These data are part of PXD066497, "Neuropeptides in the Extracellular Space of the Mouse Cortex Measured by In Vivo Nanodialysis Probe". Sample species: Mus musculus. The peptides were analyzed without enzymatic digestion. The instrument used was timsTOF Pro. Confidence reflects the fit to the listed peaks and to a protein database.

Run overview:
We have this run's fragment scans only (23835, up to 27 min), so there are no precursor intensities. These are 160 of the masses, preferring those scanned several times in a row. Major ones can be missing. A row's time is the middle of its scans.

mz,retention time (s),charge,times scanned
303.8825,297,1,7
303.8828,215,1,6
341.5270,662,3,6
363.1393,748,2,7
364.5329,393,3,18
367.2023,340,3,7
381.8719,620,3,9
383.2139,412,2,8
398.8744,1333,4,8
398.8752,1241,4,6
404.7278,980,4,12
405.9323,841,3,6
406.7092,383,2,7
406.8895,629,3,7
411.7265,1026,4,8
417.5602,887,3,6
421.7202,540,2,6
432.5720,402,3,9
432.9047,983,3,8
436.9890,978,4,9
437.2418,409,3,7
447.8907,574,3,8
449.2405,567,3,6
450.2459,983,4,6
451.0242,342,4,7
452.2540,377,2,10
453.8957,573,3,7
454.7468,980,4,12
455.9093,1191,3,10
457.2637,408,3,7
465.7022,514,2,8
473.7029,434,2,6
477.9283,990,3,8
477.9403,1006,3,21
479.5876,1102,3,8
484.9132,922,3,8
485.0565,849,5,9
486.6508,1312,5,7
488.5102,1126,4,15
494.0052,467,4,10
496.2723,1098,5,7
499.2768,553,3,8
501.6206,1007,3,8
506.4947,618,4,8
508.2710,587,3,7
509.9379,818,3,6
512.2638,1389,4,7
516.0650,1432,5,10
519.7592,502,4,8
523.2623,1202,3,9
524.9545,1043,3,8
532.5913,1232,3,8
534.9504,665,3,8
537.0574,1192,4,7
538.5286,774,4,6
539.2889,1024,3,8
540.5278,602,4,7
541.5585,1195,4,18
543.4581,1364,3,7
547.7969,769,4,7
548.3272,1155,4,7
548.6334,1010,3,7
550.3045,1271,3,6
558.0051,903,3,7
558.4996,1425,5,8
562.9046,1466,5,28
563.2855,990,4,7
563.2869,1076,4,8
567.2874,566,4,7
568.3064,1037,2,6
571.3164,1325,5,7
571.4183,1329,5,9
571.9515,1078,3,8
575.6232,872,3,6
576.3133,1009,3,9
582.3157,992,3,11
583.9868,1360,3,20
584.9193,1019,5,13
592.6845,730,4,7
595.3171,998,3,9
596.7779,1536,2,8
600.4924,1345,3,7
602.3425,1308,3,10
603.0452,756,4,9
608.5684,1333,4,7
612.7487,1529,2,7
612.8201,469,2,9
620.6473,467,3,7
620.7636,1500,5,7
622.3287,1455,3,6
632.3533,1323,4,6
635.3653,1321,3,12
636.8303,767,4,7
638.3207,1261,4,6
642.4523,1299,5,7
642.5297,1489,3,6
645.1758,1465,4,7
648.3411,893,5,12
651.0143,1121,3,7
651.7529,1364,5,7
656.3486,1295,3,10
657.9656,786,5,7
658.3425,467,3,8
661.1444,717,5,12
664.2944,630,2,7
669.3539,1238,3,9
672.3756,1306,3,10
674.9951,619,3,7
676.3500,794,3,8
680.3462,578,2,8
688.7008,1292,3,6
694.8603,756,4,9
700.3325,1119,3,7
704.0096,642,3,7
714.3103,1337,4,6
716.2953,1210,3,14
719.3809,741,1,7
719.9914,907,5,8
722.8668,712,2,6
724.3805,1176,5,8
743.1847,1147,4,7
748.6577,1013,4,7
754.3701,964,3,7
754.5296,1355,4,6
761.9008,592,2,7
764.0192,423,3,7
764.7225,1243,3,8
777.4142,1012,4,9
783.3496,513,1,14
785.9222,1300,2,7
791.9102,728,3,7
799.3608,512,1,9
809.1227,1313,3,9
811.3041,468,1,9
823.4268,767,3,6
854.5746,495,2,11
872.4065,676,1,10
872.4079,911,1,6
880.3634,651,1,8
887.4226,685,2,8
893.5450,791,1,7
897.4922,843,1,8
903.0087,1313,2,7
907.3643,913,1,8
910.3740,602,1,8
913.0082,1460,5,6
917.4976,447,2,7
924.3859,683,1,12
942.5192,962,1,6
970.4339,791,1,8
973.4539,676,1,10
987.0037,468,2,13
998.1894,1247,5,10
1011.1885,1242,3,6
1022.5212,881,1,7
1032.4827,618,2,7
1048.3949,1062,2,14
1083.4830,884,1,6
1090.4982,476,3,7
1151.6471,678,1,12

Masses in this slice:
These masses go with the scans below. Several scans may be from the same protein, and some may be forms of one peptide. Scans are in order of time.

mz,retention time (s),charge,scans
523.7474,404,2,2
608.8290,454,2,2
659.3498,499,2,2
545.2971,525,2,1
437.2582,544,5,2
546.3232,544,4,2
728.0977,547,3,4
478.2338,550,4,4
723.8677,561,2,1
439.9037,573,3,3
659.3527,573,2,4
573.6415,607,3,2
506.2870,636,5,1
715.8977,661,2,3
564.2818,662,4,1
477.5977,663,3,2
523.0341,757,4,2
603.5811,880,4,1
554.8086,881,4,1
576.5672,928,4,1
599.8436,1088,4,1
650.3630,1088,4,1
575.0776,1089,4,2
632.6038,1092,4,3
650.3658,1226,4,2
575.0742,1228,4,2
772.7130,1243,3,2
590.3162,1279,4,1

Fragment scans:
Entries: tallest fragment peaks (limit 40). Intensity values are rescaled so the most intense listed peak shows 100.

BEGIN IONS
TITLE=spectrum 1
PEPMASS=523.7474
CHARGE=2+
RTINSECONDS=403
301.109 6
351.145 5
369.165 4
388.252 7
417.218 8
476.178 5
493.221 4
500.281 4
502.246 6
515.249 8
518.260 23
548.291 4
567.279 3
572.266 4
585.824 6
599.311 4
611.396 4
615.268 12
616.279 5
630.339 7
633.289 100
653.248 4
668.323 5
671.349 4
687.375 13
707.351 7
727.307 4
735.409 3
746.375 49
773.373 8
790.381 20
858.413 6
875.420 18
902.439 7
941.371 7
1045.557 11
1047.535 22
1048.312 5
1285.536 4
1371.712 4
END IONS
Peaks accounted for:
y3 +QNR	417.218
y4 +T	518.260
y5 +D	633.289
y6 +I	746.375
y7 +E	875.420
b3 +GNE	301.109
y5-H2O	615.268
y5-NH3	616.279
Peptide candidates:
1. GNEIDTQNR [0.99]

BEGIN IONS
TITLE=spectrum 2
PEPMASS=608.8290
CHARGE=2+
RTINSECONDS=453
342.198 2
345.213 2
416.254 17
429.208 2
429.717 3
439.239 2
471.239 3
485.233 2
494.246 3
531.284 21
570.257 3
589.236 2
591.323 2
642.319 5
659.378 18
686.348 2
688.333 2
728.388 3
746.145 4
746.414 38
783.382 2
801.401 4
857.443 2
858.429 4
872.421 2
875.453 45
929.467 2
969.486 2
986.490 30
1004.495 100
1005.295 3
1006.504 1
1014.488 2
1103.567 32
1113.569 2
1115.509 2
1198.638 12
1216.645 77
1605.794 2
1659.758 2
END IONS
Peaks accounted for:
y4	416.254
y5 +D	531.284
y6 +K	659.378
y7 +S	746.414
y8 +E	875.453
y9 +E	1004.495
y10 +V	1103.567
b3 +LVE	342.198
b4 +E	471.239
b7 +SKD	801.401
b8 +A	872.421
b9 +G	929.467
y7-H2O	728.388
y8-H2O	857.443
y8-NH3	858.429
y8-NH3++	429.717
y9-H2O	986.490
y9-NH3++	494.246
b7-H2O	783.382
precursor	1216.645
Peptide candidates:
1. LVEESKDAGIR [0.99]

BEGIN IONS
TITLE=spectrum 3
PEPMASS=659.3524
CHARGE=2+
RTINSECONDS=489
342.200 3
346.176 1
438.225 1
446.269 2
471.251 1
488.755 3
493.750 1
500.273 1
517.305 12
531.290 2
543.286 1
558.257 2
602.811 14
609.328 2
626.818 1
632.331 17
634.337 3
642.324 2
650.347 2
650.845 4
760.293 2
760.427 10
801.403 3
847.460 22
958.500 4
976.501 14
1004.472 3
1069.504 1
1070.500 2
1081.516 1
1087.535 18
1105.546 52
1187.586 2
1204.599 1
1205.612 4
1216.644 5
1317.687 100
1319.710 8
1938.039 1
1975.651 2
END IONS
Compared with scan 2, the neutral mass is about 101.05 Da heavier. Recurring here: that scan's b3, b4 and b7. Moved by the same mass: that scan's y4 to 517.305 (y5 here), y5 to 632.331 (y6 here), y6 to 760.427 (y7 here), y7 to 847.460 (y8 here), y8 to 976.501 (y9 here).
Peaks accounted for:
y4	446.269
y5 +A	517.305
y6 +D	632.331
y7 +K	760.427
y8 +S	847.460
y9 +E	976.501
y9++	488.755
y10 +E	1105.546
y11 +V	1204.599
y11++	602.811
b3 +LVE	342.200
b4 +E	471.251
b7 +SKD	801.403
y5-NH3	500.273
y9-H2O	958.500
y10-H2O	1087.535
y11-NH3	1187.586
precursor-H2O++	650.347
precursor-NH3++	650.845
precursor	1317.687
Peptide candidates:
1. LVEESKDAGIRT [0.99]

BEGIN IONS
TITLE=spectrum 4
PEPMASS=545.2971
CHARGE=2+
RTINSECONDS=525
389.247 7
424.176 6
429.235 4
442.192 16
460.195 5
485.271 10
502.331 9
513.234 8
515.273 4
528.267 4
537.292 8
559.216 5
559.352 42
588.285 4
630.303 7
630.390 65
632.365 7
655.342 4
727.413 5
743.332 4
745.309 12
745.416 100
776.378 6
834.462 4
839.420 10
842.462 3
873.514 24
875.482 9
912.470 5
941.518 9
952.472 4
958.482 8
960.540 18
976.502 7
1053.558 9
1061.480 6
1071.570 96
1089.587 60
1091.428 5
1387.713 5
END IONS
Peaks accounted for:
y3 +RTL	389.247
y4 +I	502.331
y5 +G	559.352
y6 +A	630.390
y7 +D	745.416
y8 +K	873.514
y9 +S	960.540
b4	460.195
b9	958.482
y7-H2O	727.413
b4-H2O	442.192
b5-H2O	513.234
b8-H2O	839.420
precursor	1089.587
Peptide candidates:
1. ESKDAGIRTL [0.99]

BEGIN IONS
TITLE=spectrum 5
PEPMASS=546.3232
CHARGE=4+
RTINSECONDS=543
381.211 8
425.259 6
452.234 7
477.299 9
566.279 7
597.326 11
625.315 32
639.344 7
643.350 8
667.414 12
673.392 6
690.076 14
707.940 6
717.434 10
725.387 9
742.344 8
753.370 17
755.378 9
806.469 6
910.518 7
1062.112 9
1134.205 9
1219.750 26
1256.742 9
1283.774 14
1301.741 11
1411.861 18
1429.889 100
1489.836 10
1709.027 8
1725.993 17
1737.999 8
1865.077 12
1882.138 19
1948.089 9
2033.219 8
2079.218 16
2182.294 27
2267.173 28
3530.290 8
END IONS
Peaks accounted for:
y3 +SFK	381.211
y10	1219.750
y12 +PL	1429.889
y12+++	477.299
y16	1882.138
y17+++ +W	690.076
b5	625.315
b6 +Q	753.370
b12	1489.836
y12-H2O	1411.861
y15-NH3	1709.027
Peptide candidates:
1. NWRPAQPLKNRKIKASFK [0.90]

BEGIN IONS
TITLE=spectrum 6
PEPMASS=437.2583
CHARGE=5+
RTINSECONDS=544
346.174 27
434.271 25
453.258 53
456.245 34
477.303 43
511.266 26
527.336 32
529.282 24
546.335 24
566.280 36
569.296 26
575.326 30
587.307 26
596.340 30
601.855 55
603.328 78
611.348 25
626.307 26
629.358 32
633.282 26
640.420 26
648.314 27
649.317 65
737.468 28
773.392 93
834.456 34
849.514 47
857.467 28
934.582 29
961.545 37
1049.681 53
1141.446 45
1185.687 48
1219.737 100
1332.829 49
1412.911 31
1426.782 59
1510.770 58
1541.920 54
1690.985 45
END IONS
Peaks accounted for:
y9++	546.335
y11 +LK	1332.829
y12+++ +P	477.303
b10++	603.328
Peptide candidates:
1. NWRPAQPLKNRKIKASFK [0.60]

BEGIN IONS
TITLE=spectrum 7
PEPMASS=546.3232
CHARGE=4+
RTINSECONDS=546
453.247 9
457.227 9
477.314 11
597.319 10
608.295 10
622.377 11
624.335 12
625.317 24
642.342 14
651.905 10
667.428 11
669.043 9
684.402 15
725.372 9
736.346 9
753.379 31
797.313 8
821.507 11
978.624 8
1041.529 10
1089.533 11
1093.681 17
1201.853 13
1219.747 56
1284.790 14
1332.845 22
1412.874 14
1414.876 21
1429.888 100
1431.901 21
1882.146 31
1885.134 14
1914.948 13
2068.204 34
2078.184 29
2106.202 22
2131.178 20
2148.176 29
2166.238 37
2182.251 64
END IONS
The same precursor as scan 5 and at about the same time. Shared peaks include that scan's b5, b6, y10, y12 and y16.
Peaks accounted for:
y7	821.507
y10 +KNR	1219.747
y11 +L	1332.845
y12 +P	1429.888
y12+++	477.314
y16	1882.146
y17 +W	2068.204
b3 +NWR	457.227
b5 +PA	625.317
b6 +Q	753.379
y12-NH3	1412.874
b5-NH3	608.295
b6-NH3	736.346
a5	597.319
precursor	2182.251
Peptide candidates:
1. NWRPAQPLKNRKIKASFK [0.90]

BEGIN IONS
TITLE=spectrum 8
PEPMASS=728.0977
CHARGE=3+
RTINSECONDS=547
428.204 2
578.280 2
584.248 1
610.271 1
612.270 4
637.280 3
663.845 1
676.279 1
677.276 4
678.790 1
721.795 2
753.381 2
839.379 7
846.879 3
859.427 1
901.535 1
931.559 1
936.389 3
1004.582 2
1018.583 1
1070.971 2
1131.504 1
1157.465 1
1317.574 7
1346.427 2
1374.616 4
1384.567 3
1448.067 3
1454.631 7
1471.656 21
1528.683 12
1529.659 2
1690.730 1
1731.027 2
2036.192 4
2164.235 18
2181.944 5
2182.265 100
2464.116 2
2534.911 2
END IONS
Peaks accounted for:
b6	753.381
b14	1731.027
b15++ +A	901.535
b17 +SF	2036.192
b17++	1018.583
precursor	2182.265
Peptide candidates:
1. NWRPAQPLKNRKIKASFK [0.60]

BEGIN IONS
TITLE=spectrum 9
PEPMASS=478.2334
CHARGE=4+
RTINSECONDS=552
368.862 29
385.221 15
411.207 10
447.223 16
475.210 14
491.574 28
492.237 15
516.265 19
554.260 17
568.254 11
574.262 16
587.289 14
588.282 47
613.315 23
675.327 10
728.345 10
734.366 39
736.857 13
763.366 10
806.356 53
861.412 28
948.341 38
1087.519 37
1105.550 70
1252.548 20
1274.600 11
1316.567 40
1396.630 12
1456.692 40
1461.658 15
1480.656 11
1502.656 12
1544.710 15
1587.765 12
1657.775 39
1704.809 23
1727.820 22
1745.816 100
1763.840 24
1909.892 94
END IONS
Peaks accounted for: no assignments
Peptide candidates: none found

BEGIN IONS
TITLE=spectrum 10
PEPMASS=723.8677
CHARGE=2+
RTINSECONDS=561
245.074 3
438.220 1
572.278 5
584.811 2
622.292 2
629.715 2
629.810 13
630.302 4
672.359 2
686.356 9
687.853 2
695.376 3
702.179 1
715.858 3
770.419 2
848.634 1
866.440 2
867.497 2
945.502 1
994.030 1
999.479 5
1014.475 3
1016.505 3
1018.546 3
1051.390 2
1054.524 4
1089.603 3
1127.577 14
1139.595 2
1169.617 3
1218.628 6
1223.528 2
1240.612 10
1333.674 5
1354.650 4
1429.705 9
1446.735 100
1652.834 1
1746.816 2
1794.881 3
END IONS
Peaks accounted for:
y9	1018.546
y10 +A	1089.603
y11 +E	1218.628
y12 +D	1333.674
b9	999.479
b10 +K	1127.577
b11++ +M	629.810
b12++ +L	686.356
b11-H2O	1240.612
precursor	1446.735
Peptide candidates:
1. IDEANQRATKMLG [0.99]

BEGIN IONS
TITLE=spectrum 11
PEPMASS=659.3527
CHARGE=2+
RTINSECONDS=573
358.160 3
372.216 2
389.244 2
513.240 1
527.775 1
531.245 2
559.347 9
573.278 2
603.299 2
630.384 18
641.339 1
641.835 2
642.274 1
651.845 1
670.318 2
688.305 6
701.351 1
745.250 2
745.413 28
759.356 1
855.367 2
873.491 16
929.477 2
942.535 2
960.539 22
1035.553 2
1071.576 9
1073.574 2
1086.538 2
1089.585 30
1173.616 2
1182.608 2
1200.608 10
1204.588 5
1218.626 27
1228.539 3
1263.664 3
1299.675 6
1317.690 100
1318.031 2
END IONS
Relative to scan 4, the neutral mass is about 228.11 Da heavier. The peaks in common include that scan's y3, y5, y6, y7 and y9. Shifted by that mass: that scan's b4 to 688.305 (b6 here).
Peaks accounted for:
y3 +RTL	389.244
y5 +GI	559.347
y6 +A	630.384
y7 +D	745.413
y8 +K	873.491
y9 +S	960.539
y10 +E	1089.585
y11 +E	1218.626
b3 +VEE	358.160
b5 +SK	573.278
b6 +D	688.305
b7 +A	759.356
y3-NH3	372.216
y9-H2O	942.535
y10-H2O	1071.576
y11-H2O	1200.608
precursor	1317.690
Peptide candidates:
1. VEESKDAGIRTL [0.99]

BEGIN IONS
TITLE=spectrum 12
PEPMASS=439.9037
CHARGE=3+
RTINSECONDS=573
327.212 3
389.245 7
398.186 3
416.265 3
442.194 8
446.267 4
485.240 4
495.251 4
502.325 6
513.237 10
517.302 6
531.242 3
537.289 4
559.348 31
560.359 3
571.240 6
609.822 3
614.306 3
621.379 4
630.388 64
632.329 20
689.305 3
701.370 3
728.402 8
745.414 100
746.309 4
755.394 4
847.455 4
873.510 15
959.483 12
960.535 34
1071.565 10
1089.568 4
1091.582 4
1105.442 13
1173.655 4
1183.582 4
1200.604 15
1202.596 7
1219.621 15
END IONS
The same neutral mass as scan 11, in a different charge state and at about the same time. Shared peaks include scan 11's y3, y5, y6, y7, y8, y9 and y10.
Peaks accounted for:
y3 +RTL	389.245
y4 +I	502.325
y5 +G	559.348
y6 +A	630.388
y7 +D	745.414
y8 +K	873.510
y9 +S	960.535
y10 +E	1089.568
y11++ +E	609.822
y7-NH3	728.402
y10-H2O	1071.565
y11-H2O	1200.604
GIR internal	327.212
Peptide candidates:
1. VEESKDAGIRTL [0.99]

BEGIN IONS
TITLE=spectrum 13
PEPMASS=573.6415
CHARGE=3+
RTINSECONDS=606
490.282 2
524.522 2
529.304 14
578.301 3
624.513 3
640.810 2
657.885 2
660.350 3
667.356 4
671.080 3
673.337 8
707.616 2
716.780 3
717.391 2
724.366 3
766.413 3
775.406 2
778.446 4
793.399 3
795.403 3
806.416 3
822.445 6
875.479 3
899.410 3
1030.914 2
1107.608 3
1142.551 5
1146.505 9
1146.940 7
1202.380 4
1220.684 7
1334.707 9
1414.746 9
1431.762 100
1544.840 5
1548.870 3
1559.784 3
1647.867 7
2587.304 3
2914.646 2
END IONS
Peaks accounted for:
y4	529.304
y7 +VGH	822.445
y9 +ER	1107.608
y10 +L	1220.684
y11 +N	1334.707
y12 +P	1431.762
y13 +L	1544.840
y14 +C	1647.867
y12-NH3	1414.746
Peptide candidates:
1. ACLPNLERVGHPKER [0.99]

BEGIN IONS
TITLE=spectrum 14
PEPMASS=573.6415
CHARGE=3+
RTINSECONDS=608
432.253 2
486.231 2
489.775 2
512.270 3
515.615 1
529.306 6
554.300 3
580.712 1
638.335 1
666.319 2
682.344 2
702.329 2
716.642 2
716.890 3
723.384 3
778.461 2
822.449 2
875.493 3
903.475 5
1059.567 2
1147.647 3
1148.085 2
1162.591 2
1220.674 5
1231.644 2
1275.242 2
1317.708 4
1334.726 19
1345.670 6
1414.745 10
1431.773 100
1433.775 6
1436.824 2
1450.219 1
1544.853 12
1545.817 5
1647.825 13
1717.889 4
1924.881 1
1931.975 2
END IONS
Same precursor as scan 13 and at about the same time. Shared peaks include that scan's y4, y7, y10, y11, y12 and y13.
Peaks accounted for:
y3 +KER	432.253
y4 +P	529.306
y6 +GH	723.384
y7 +V	822.449
y8++ +R	489.775
y9++ +E	554.300
y10 +L	1220.674
y11 +N	1334.726
y12 +P	1431.773
y13 +L	1544.853
y12-NH3	1414.745
Peptide candidates:
1. ACLPNLERVGHPKER [0.99]

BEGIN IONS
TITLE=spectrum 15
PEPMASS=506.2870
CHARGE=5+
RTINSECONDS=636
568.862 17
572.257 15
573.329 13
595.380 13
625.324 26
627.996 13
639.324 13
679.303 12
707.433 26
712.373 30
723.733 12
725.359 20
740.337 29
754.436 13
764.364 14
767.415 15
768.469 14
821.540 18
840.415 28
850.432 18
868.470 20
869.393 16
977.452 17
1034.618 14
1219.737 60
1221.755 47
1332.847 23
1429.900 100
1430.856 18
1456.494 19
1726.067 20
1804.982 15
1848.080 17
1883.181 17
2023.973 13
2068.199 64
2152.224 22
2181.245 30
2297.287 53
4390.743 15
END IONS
Relative to scan 7, this peptide measures about 345.13 Da heavier. Shared peaks include scan 7's y11, y12 and y17.
Peaks accounted for:
y7	821.540
y11	1332.847
y12 +P	1429.900
y15 +PAQ	1726.067
y17 +WR	2068.199
y17++	1034.618
y19 +DN	2297.287
DNWR internal	572.257
Peptide candidates:
1. MVDNWRPAQPLKNRKIKASFK [0.90]

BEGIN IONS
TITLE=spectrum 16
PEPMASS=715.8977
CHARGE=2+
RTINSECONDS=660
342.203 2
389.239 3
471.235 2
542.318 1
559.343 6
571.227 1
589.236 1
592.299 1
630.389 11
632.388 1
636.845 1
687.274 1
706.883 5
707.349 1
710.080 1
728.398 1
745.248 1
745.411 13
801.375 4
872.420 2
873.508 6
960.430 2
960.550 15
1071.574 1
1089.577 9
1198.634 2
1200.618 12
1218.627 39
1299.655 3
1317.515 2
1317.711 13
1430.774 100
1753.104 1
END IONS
Relative to scan 11, the neutral mass is about 113.09 Da heavier. Recurring here: that scan's y5, y6, y7, y8, y9, y10 and y11.
Peaks accounted for:
y5	559.343
y6 +A	630.389
y7 +D	745.411
y8 +K	873.508
y9 +S	960.550
y10 +E	1089.577
y11 +E	1218.627
y12 +V	1317.711
b3 +LVE	342.203
b4 +E	471.235
b8	872.420
b11 +GIR	1198.634
y5-NH3	542.318
y7-NH3	728.398
y10-H2O	1071.574
y11-H2O	1200.618
precursor-H2O++	706.883
precursor	1430.774
Peptide candidates:
1. LVEESKDAGIRTL [0.99]

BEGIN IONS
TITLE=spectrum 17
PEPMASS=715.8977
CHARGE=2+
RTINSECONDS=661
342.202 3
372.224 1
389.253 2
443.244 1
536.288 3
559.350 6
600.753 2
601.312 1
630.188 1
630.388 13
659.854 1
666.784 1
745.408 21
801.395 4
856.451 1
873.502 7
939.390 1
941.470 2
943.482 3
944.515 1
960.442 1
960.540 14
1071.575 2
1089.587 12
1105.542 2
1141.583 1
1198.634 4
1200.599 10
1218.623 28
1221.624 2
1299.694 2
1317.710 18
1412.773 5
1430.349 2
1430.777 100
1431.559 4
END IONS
The same precursor as scan 16 and at about the same time. Shared peaks include scan 16's y5, y6, y7, y8, y9, y10, y11 and y12.
Peaks accounted for:
y3 +RTL	389.253
y5 +GI	559.350
y6 +A	630.388
y7 +D	745.408
y8 +K	873.502
y9 +S	960.540
y10 +E	1089.587
y11 +E	1218.623
y12 +V	1317.710
b3 +LVE	342.202
b7	801.395
b11	1198.634
b12 +T	1299.694
y3-NH3	372.224
y10-H2O	1071.575
y10-H2O++	536.288
y11-H2O	1200.599
y11-NH3++	601.312
precursor	1430.777
Peptide candidates:
1. LVEESKDAGIRTL [0.99]

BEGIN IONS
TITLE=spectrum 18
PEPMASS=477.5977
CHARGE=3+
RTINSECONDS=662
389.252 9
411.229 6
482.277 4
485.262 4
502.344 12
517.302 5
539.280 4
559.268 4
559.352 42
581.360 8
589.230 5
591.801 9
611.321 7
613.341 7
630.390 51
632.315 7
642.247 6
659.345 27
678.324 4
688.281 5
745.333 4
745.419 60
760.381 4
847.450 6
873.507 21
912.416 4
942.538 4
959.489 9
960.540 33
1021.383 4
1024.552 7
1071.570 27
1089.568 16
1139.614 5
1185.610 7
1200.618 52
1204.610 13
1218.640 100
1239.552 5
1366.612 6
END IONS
The same neutral mass as scan 16, in a different charge state and at about the same time. Shared peaks include that scan's y5, y6, y7, y8, y9, y10 and y11.
Peaks accounted for:
y3 +RTL	389.252
y4 +I	502.344
y5 +G	559.352
y6 +A	630.390
y7 +D	745.419
y8 +K	873.507
y9 +S	960.540
y10 +E	1089.568
y11 +E	1218.640
y12++ +V	659.345
y9-H2O	942.538
y10-H2O	1071.570
y11-H2O	1200.618
b9-NH3	912.416
Peptide candidates:
1. LVEESKDAGIRTL [0.99]

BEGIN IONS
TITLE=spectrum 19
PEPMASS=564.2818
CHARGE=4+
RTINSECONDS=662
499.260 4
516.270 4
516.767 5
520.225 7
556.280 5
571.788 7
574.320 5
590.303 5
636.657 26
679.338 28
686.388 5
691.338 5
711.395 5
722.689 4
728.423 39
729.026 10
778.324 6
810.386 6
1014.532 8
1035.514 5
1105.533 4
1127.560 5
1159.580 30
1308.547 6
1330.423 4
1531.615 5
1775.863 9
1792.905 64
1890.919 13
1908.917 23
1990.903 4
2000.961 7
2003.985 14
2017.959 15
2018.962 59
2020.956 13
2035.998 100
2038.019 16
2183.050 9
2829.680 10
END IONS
Peaks accounted for:
y5	728.423
y8++ +TSD	516.270
y9 +Q	1159.580
y14	1792.905
y15+++ +D	636.657
y16 +Q	2035.998
y16+++	679.338
y17 +F	2183.050
y5-NH3	711.395
y9-NH3++	571.788
y14-NH3	1775.863
y15-NH3	1890.919
y16-H2O	2017.959
y16-NH3	2018.962
y8++ 13C	516.767
Peptide candidates:
1. AFQDQRYSVQTSDHRFLR [0.90]

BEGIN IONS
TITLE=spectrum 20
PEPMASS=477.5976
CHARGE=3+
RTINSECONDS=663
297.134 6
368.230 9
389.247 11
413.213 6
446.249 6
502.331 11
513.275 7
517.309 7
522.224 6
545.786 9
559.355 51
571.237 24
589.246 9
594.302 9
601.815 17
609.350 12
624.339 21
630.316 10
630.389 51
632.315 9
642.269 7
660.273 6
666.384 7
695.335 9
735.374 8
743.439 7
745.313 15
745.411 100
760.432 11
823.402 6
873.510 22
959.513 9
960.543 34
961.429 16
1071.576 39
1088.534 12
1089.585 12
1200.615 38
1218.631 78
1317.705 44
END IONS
Same precursor as scan 18 and at about the same time. Recurring here: that scan's y4, y5, y6, y7, y8, y9, y10 and y11.
Peaks accounted for:
y3 +RTL	389.247
y4 +I	502.331
y5 +G	559.355
y6 +A	630.389
y7 +D	745.411
y8 +K	873.510
y9 +S	960.543
y10 +E	1089.585
y11 +E	1218.631
y12 +V	1317.705
y10-H2O	1071.576
y11-H2O	1200.615
Peptide candidates:
1. LVEESKDAGIRTL [0.99]

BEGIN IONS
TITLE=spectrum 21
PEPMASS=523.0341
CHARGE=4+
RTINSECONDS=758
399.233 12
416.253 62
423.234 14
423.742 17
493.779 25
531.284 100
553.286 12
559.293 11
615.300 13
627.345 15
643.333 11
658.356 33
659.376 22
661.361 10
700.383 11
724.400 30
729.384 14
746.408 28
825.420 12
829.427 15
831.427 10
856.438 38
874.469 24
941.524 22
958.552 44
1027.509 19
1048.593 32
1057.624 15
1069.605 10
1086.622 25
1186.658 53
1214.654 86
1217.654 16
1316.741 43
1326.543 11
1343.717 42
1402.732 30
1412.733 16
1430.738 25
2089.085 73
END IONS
Against scan 2, the neutral mass is about 872.46 Da heavier. Shared peaks include scan 2's y4, y5, y6 and y7. Shifted by that mass: scan 2's b3 to 1214.654 (b10 here), b4 to 1343.717 (b11 here).
Peaks accounted for:
y4	416.253
y5 +D	531.284
y6 +K	659.376
y7 +S	746.408
b8++	493.779
b10 +VE	1214.654
b11 +E	1343.717
b12 +S	1430.738
y4-NH3	399.233
y7-NH3	729.384
b5-NH3	615.300
b7-NH3	856.438
b12-H2O	1412.733
a10	1186.658
a12	1402.732
Peptide candidates:
1. STRRMLQLVEESKDAGIR [0.90]

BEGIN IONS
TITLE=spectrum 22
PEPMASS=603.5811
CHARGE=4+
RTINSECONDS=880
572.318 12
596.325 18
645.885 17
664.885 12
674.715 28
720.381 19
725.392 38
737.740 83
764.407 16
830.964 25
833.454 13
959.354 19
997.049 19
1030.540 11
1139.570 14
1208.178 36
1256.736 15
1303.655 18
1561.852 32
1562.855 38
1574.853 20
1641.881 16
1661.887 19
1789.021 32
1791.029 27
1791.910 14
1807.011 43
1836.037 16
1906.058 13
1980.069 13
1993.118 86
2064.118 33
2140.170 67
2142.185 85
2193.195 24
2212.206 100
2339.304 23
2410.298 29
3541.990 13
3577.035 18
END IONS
Peaks accounted for:
y14	1561.852
y15++ +V	830.964
y16 +K	1789.021
y18 +GF	1993.118
y19 +F	2140.170
y20+++ +A	737.740
y20-H2O	2193.195
y14 13C	1562.855
Peptide candidates:
1. AEAFGFKVNASASSLKKKQIWT [0.90]

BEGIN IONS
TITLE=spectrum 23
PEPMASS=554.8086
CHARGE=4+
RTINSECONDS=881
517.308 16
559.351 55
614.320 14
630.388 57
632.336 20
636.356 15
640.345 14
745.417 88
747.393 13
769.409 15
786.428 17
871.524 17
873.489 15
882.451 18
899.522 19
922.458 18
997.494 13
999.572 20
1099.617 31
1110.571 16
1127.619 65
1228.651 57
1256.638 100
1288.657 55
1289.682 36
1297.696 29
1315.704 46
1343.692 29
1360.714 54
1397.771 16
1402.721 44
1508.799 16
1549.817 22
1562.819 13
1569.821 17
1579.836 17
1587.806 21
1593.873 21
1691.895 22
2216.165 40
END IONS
Compared with scan 16, this peptide measures about 785.42 Da heavier. The peaks in common include scan 16's y5, y6 and y7. Moved by the same mass: that scan's b3 to 1127.619 (b9 here).
Peaks accounted for:
y5	559.351
y6 +A	630.388
y7 +D	745.417
b6	786.428
b7 +L	899.522
b9 +VE	1127.619
b11 +ES	1343.692
b6-NH3	769.409
b13-NH3	1569.821
a7	871.524
a11	1315.704
Peptide candidates:
1. TRRMLQLVEESKDAGIRTL [0.90]

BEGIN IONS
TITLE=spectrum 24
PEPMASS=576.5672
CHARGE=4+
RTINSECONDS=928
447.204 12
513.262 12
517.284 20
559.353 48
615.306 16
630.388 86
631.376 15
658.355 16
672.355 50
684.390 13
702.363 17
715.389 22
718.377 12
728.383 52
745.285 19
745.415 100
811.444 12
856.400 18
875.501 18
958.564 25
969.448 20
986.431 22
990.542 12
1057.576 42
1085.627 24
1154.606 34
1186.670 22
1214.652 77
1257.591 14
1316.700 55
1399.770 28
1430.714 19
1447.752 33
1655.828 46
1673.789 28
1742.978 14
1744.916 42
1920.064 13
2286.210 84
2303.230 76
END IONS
Against scan 23, the neutral mass is about 87.03 Da heavier. Shared peaks include scan 23's y5 and y6. Moved by the same mass: that scan's b9 to 1214.652 (b10 here), b11 to 1430.714 (b12 here).
Peaks accounted for:
y5	559.353
y6 +A	630.388
b6	745.415
b9 +QLV	1085.627
b10 +E	1214.652
b11++ +E	672.355
b12 +S	1430.714
b15 +KDA	1744.916
b5-NH3	615.306
b6-NH3	728.383
b14-H2O	1655.828
a10	1186.670
precursor	2303.230
Peptide candidates:
1. STRRMLQLVEESKDAGIRTL [0.90]

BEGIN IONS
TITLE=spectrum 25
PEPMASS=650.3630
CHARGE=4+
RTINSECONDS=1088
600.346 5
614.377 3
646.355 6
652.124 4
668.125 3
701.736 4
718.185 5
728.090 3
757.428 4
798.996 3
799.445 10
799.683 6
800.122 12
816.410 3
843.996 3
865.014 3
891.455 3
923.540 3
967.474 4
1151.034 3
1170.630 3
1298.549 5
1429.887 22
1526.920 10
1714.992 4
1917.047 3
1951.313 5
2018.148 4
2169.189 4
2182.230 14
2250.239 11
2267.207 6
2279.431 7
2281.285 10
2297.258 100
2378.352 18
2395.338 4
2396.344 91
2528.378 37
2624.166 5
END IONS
Peaks accounted for:
y12	1429.887
y18	2182.230
y18+++	728.090
y19 +D	2297.258
y20 +V	2396.344
y20+++	799.445
y20-H2O	2378.352
Peptide candidates:
1. AMVDNWRPAQPLKNRKIKASFK [0.60]

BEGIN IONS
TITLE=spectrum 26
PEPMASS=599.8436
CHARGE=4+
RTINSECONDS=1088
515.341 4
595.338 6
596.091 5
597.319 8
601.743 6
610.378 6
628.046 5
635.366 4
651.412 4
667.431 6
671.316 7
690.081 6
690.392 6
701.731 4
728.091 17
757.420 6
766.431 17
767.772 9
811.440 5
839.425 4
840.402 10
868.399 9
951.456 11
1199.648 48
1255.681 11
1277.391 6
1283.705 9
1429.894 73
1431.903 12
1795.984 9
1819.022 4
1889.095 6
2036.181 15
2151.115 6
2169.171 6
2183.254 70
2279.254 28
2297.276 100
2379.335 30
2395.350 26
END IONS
Peaks accounted for:
y10++	610.378
y12 +PL	1429.894
y16+++	628.046
y17+++ +W	690.081
y18+++ +N	728.091
y19 +D	2297.276
y19+++	766.431
b5	671.316
b7 +PA	839.425
b18+++	701.731
y19-H2O	2279.254
precursor-H2O++++	595.338
Peptide candidates:
1. VDNWRPAQPLKNRKIKASFK [0.90]

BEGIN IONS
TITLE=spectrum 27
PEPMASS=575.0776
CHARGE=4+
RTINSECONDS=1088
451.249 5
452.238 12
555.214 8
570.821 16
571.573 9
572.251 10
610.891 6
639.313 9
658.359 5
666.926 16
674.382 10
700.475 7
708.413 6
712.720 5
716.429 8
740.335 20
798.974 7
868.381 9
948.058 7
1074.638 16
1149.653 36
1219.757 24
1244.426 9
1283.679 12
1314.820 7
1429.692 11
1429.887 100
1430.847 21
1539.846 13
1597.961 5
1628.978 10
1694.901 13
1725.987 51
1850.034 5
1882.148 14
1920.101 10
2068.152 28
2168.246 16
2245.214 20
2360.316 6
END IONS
Against scan 5, the neutral mass is about 115.02 Da heavier. Shared peaks include that scan's y10, y12 and y16. Moved by the same mass: that scan's b5 to 740.335 (b6 here), b6 to 868.381 (b7 here).
Peaks accounted for:
y4	452.238
y10	1219.757
y11++ +L	666.926
y12 +P	1429.887
y14 +AQ	1628.978
y16 +RP	1882.148
b4	572.251
b6 +PA	740.335
b7 +Q	868.381
y9-NH3	1074.638
y11-H2O	1314.820
precursor-NH3++++	570.821
Peptide candidates:
1. DNWRPAQPLKNRKIKASFK [0.90]

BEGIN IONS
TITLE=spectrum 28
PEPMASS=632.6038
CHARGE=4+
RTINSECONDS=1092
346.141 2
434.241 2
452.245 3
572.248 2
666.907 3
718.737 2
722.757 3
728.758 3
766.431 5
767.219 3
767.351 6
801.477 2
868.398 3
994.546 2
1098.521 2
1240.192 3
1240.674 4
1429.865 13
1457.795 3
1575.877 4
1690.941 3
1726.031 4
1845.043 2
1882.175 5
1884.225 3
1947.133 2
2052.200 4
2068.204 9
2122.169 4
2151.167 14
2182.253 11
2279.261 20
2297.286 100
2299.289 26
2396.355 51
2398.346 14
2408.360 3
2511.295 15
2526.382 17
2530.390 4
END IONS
Same neutral mass as scan 15, at another charge, but 8 min later. The peaks in common include scan 15's y15, y17 and y19.
Peaks accounted for:
y4	452.245
y15	1726.031
y17 +WR	2068.204
y18 +N	2182.253
y19 +D	2297.286
y19+++	766.431
y20 +V	2396.355
b3 +MVD	346.141
b9	1098.521
y4-H2O	434.241
y19-H2O	2279.261
Peptide candidates:
1. MVDNWRPAQPLKNRKIKASFK [0.90]

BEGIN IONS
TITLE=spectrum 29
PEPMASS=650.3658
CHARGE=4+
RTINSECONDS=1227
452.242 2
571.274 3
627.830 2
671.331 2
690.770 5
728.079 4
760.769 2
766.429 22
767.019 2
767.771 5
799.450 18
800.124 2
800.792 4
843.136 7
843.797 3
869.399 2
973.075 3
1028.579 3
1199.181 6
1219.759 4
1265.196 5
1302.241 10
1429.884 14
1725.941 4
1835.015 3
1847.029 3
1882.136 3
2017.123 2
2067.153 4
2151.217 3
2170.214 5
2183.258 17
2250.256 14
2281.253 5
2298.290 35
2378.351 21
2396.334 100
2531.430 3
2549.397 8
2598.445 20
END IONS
Compared with scan 28, the neutral mass is about 71.05 Da heavier. Recurring here: scan 28's y4, y19+++ and y20.
Peaks accounted for:
y4	452.242
y10	1219.759
y12 +PL	1429.884
y16	1882.136
y18+++ +NW	728.079
y19+++ +D	766.429
y20 +V	2396.334
y20+++	799.450
y21+++ +M	843.136
y20-H2O	2378.351
Peptide candidates:
1. AMVDNWRPAQPLKNRKIKASFK [0.90]

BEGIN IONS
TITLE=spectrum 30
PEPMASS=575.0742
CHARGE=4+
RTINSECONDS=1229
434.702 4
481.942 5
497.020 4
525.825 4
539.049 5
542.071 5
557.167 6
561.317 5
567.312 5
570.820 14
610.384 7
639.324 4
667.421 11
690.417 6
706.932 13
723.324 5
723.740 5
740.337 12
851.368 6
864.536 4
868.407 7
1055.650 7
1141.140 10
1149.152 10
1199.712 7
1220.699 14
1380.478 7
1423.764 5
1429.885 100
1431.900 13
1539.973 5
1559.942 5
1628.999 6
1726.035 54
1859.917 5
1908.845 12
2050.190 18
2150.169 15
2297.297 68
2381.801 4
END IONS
Same precursor as scan 27, but 2 min later. Shared peaks include scan 27's b6, y12 and y14.
Peaks accounted for:
y10++	610.384
y12 +PL	1429.885
y14 +AQ	1628.999
y15 +P	1726.035
b6	740.337
b7 +Q	868.407
b7++	434.702
y12-NH3++	706.932
y13-H2O	1539.973
y17-H2O	2050.190
b6-NH3	723.324
b7-NH3	851.368
precursor-NH3++++	570.820
Peptide candidates:
1. DNWRPAQPLKNRKIKASFK [0.90]

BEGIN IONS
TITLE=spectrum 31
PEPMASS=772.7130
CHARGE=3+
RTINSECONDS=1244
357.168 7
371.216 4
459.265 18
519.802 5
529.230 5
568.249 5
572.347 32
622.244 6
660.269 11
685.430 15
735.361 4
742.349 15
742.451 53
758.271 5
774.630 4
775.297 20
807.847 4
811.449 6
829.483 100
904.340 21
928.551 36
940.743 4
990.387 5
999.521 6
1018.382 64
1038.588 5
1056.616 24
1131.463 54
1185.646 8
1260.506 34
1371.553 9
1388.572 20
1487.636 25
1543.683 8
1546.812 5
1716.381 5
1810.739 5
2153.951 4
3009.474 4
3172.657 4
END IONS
Peaks accounted for:
y4	459.265
y5 +I	572.347
y6 +I	685.430
y7 +G	742.451
y8 +S	829.483
y9 +V	928.551
y10 +Q	1056.616
y11 +E	1185.646
b4	529.230
b5 +M	660.269
b6 +D	775.297
b7 +E	904.340
b8 +N	1018.382
b9 +L	1131.463
b10 +E	1260.506
b11 +Q	1388.572
b12 +V	1487.636
y10-H2O	1038.588
y10-H2O++	519.802
b6-NH3	758.271
b10-NH3++	622.244
a8	990.387
Peptide candidates:
1. RENEMDENLEQVSGIIGNLR [0.99]

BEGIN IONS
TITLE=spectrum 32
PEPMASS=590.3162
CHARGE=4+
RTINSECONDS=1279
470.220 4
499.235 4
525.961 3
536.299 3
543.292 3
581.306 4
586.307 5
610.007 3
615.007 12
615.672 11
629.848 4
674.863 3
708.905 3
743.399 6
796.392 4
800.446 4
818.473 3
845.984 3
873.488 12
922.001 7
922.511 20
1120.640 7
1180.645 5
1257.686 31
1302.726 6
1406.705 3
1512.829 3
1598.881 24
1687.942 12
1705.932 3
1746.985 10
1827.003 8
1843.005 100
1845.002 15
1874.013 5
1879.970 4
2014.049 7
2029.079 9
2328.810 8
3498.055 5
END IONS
Peaks accounted for:
y9	1257.686
y11++ +ID	743.399
y12 +L	1598.881
y13++ +F	873.488
y14 +P	1843.005
y14++	922.001
y14+++	615.007
y15 +W	2029.079
y16++++ +L	536.299
DKRW internal	586.307
Peptide candidates:
1. ESLWPFLIDKRWRQTVFH [0.90]

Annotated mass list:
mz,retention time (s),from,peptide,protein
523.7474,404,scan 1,GNEIDTQNR,Snap25
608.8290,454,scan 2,LVEESKDAGIR,Snap25
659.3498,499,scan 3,LVEESKDAGIRT,Snap25
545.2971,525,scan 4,ESKDAGIRTL,Snap25
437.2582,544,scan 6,NWRPAQPLKNRKIKASFK (uncertain),"Ca2, if the peptide is right"
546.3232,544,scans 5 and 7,NWRPAQPLKNRKIKASFK,Ca2
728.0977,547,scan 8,NWRPAQPLKNRKIKASFK (uncertain),"Ca2, if the peptide is right"
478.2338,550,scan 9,unlabelled,-
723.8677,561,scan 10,IDEANQRATKMLG,Snap25
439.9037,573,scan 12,VEESKDAGIRTL,Snap25
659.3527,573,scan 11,VEESKDAGIRTL,Snap25
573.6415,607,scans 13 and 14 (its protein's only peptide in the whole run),ACLPNLERVGHPKER,Cyb5r3 (rests on one peptide)
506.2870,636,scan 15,MVDNWRPAQPLKNRKIKASFK,Ca2
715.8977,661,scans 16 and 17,LVEESKDAGIRTL,Snap25
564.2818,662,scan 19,AFQDQRYSVQTSDHRFLR,Fscn1
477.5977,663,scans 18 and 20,LVEESKDAGIRTL,Snap25
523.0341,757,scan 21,STRRMLQLVEESKDAGIR,Snap25
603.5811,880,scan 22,AEAFGFKVNASASSLKKKQIWT,Fscn1
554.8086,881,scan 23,TRRMLQLVEESKDAGIRTL,Snap25
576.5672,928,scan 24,STRRMLQLVEESKDAGIRTL,Snap25
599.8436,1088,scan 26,VDNWRPAQPLKNRKIKASFK,Ca2
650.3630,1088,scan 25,AMVDNWRPAQPLKNRKIKASFK (uncertain),"Ca2, if the peptide is right"
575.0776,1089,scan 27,DNWRPAQPLKNRKIKASFK,Ca2
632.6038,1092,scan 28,MVDNWRPAQPLKNRKIKASFK,Ca2
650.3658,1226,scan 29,AMVDNWRPAQPLKNRKIKASFK,Ca2
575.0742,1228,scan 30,DNWRPAQPLKNRKIKASFK,Ca2
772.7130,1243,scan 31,RENEMDENLEQVSGIIGNLR,Snap25
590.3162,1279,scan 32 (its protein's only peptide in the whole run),ESLWPFLIDKRWRQTVFH,Mat2b (rests on one peptide)

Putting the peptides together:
- Scans 1, 2, 3, 4, 10, 11, 12, 16, 17, 18, 20, 21, 23, 24 and 31: 11 peptides of Synaptosomal-associated protein 25 (Snap25, P60879). These scans cover residues 28-47, 142-161, 168-176 and 192-204 of its 206 residues.
- Scans 5, 7, 15, 26, 27, 28, 29 and 30: 5 peptides of Carbonic anhydrase 2 (Ca2, P00920). These scans cover residues 239-260 of its 260 residues. Scans 6, 8 and 25 may belong here too.
- Scans 19 and 22: 2 peptides of Fascin (Fscn1, Q61553). These scans cover residues 26-47 and 180-197 of its 493 residues.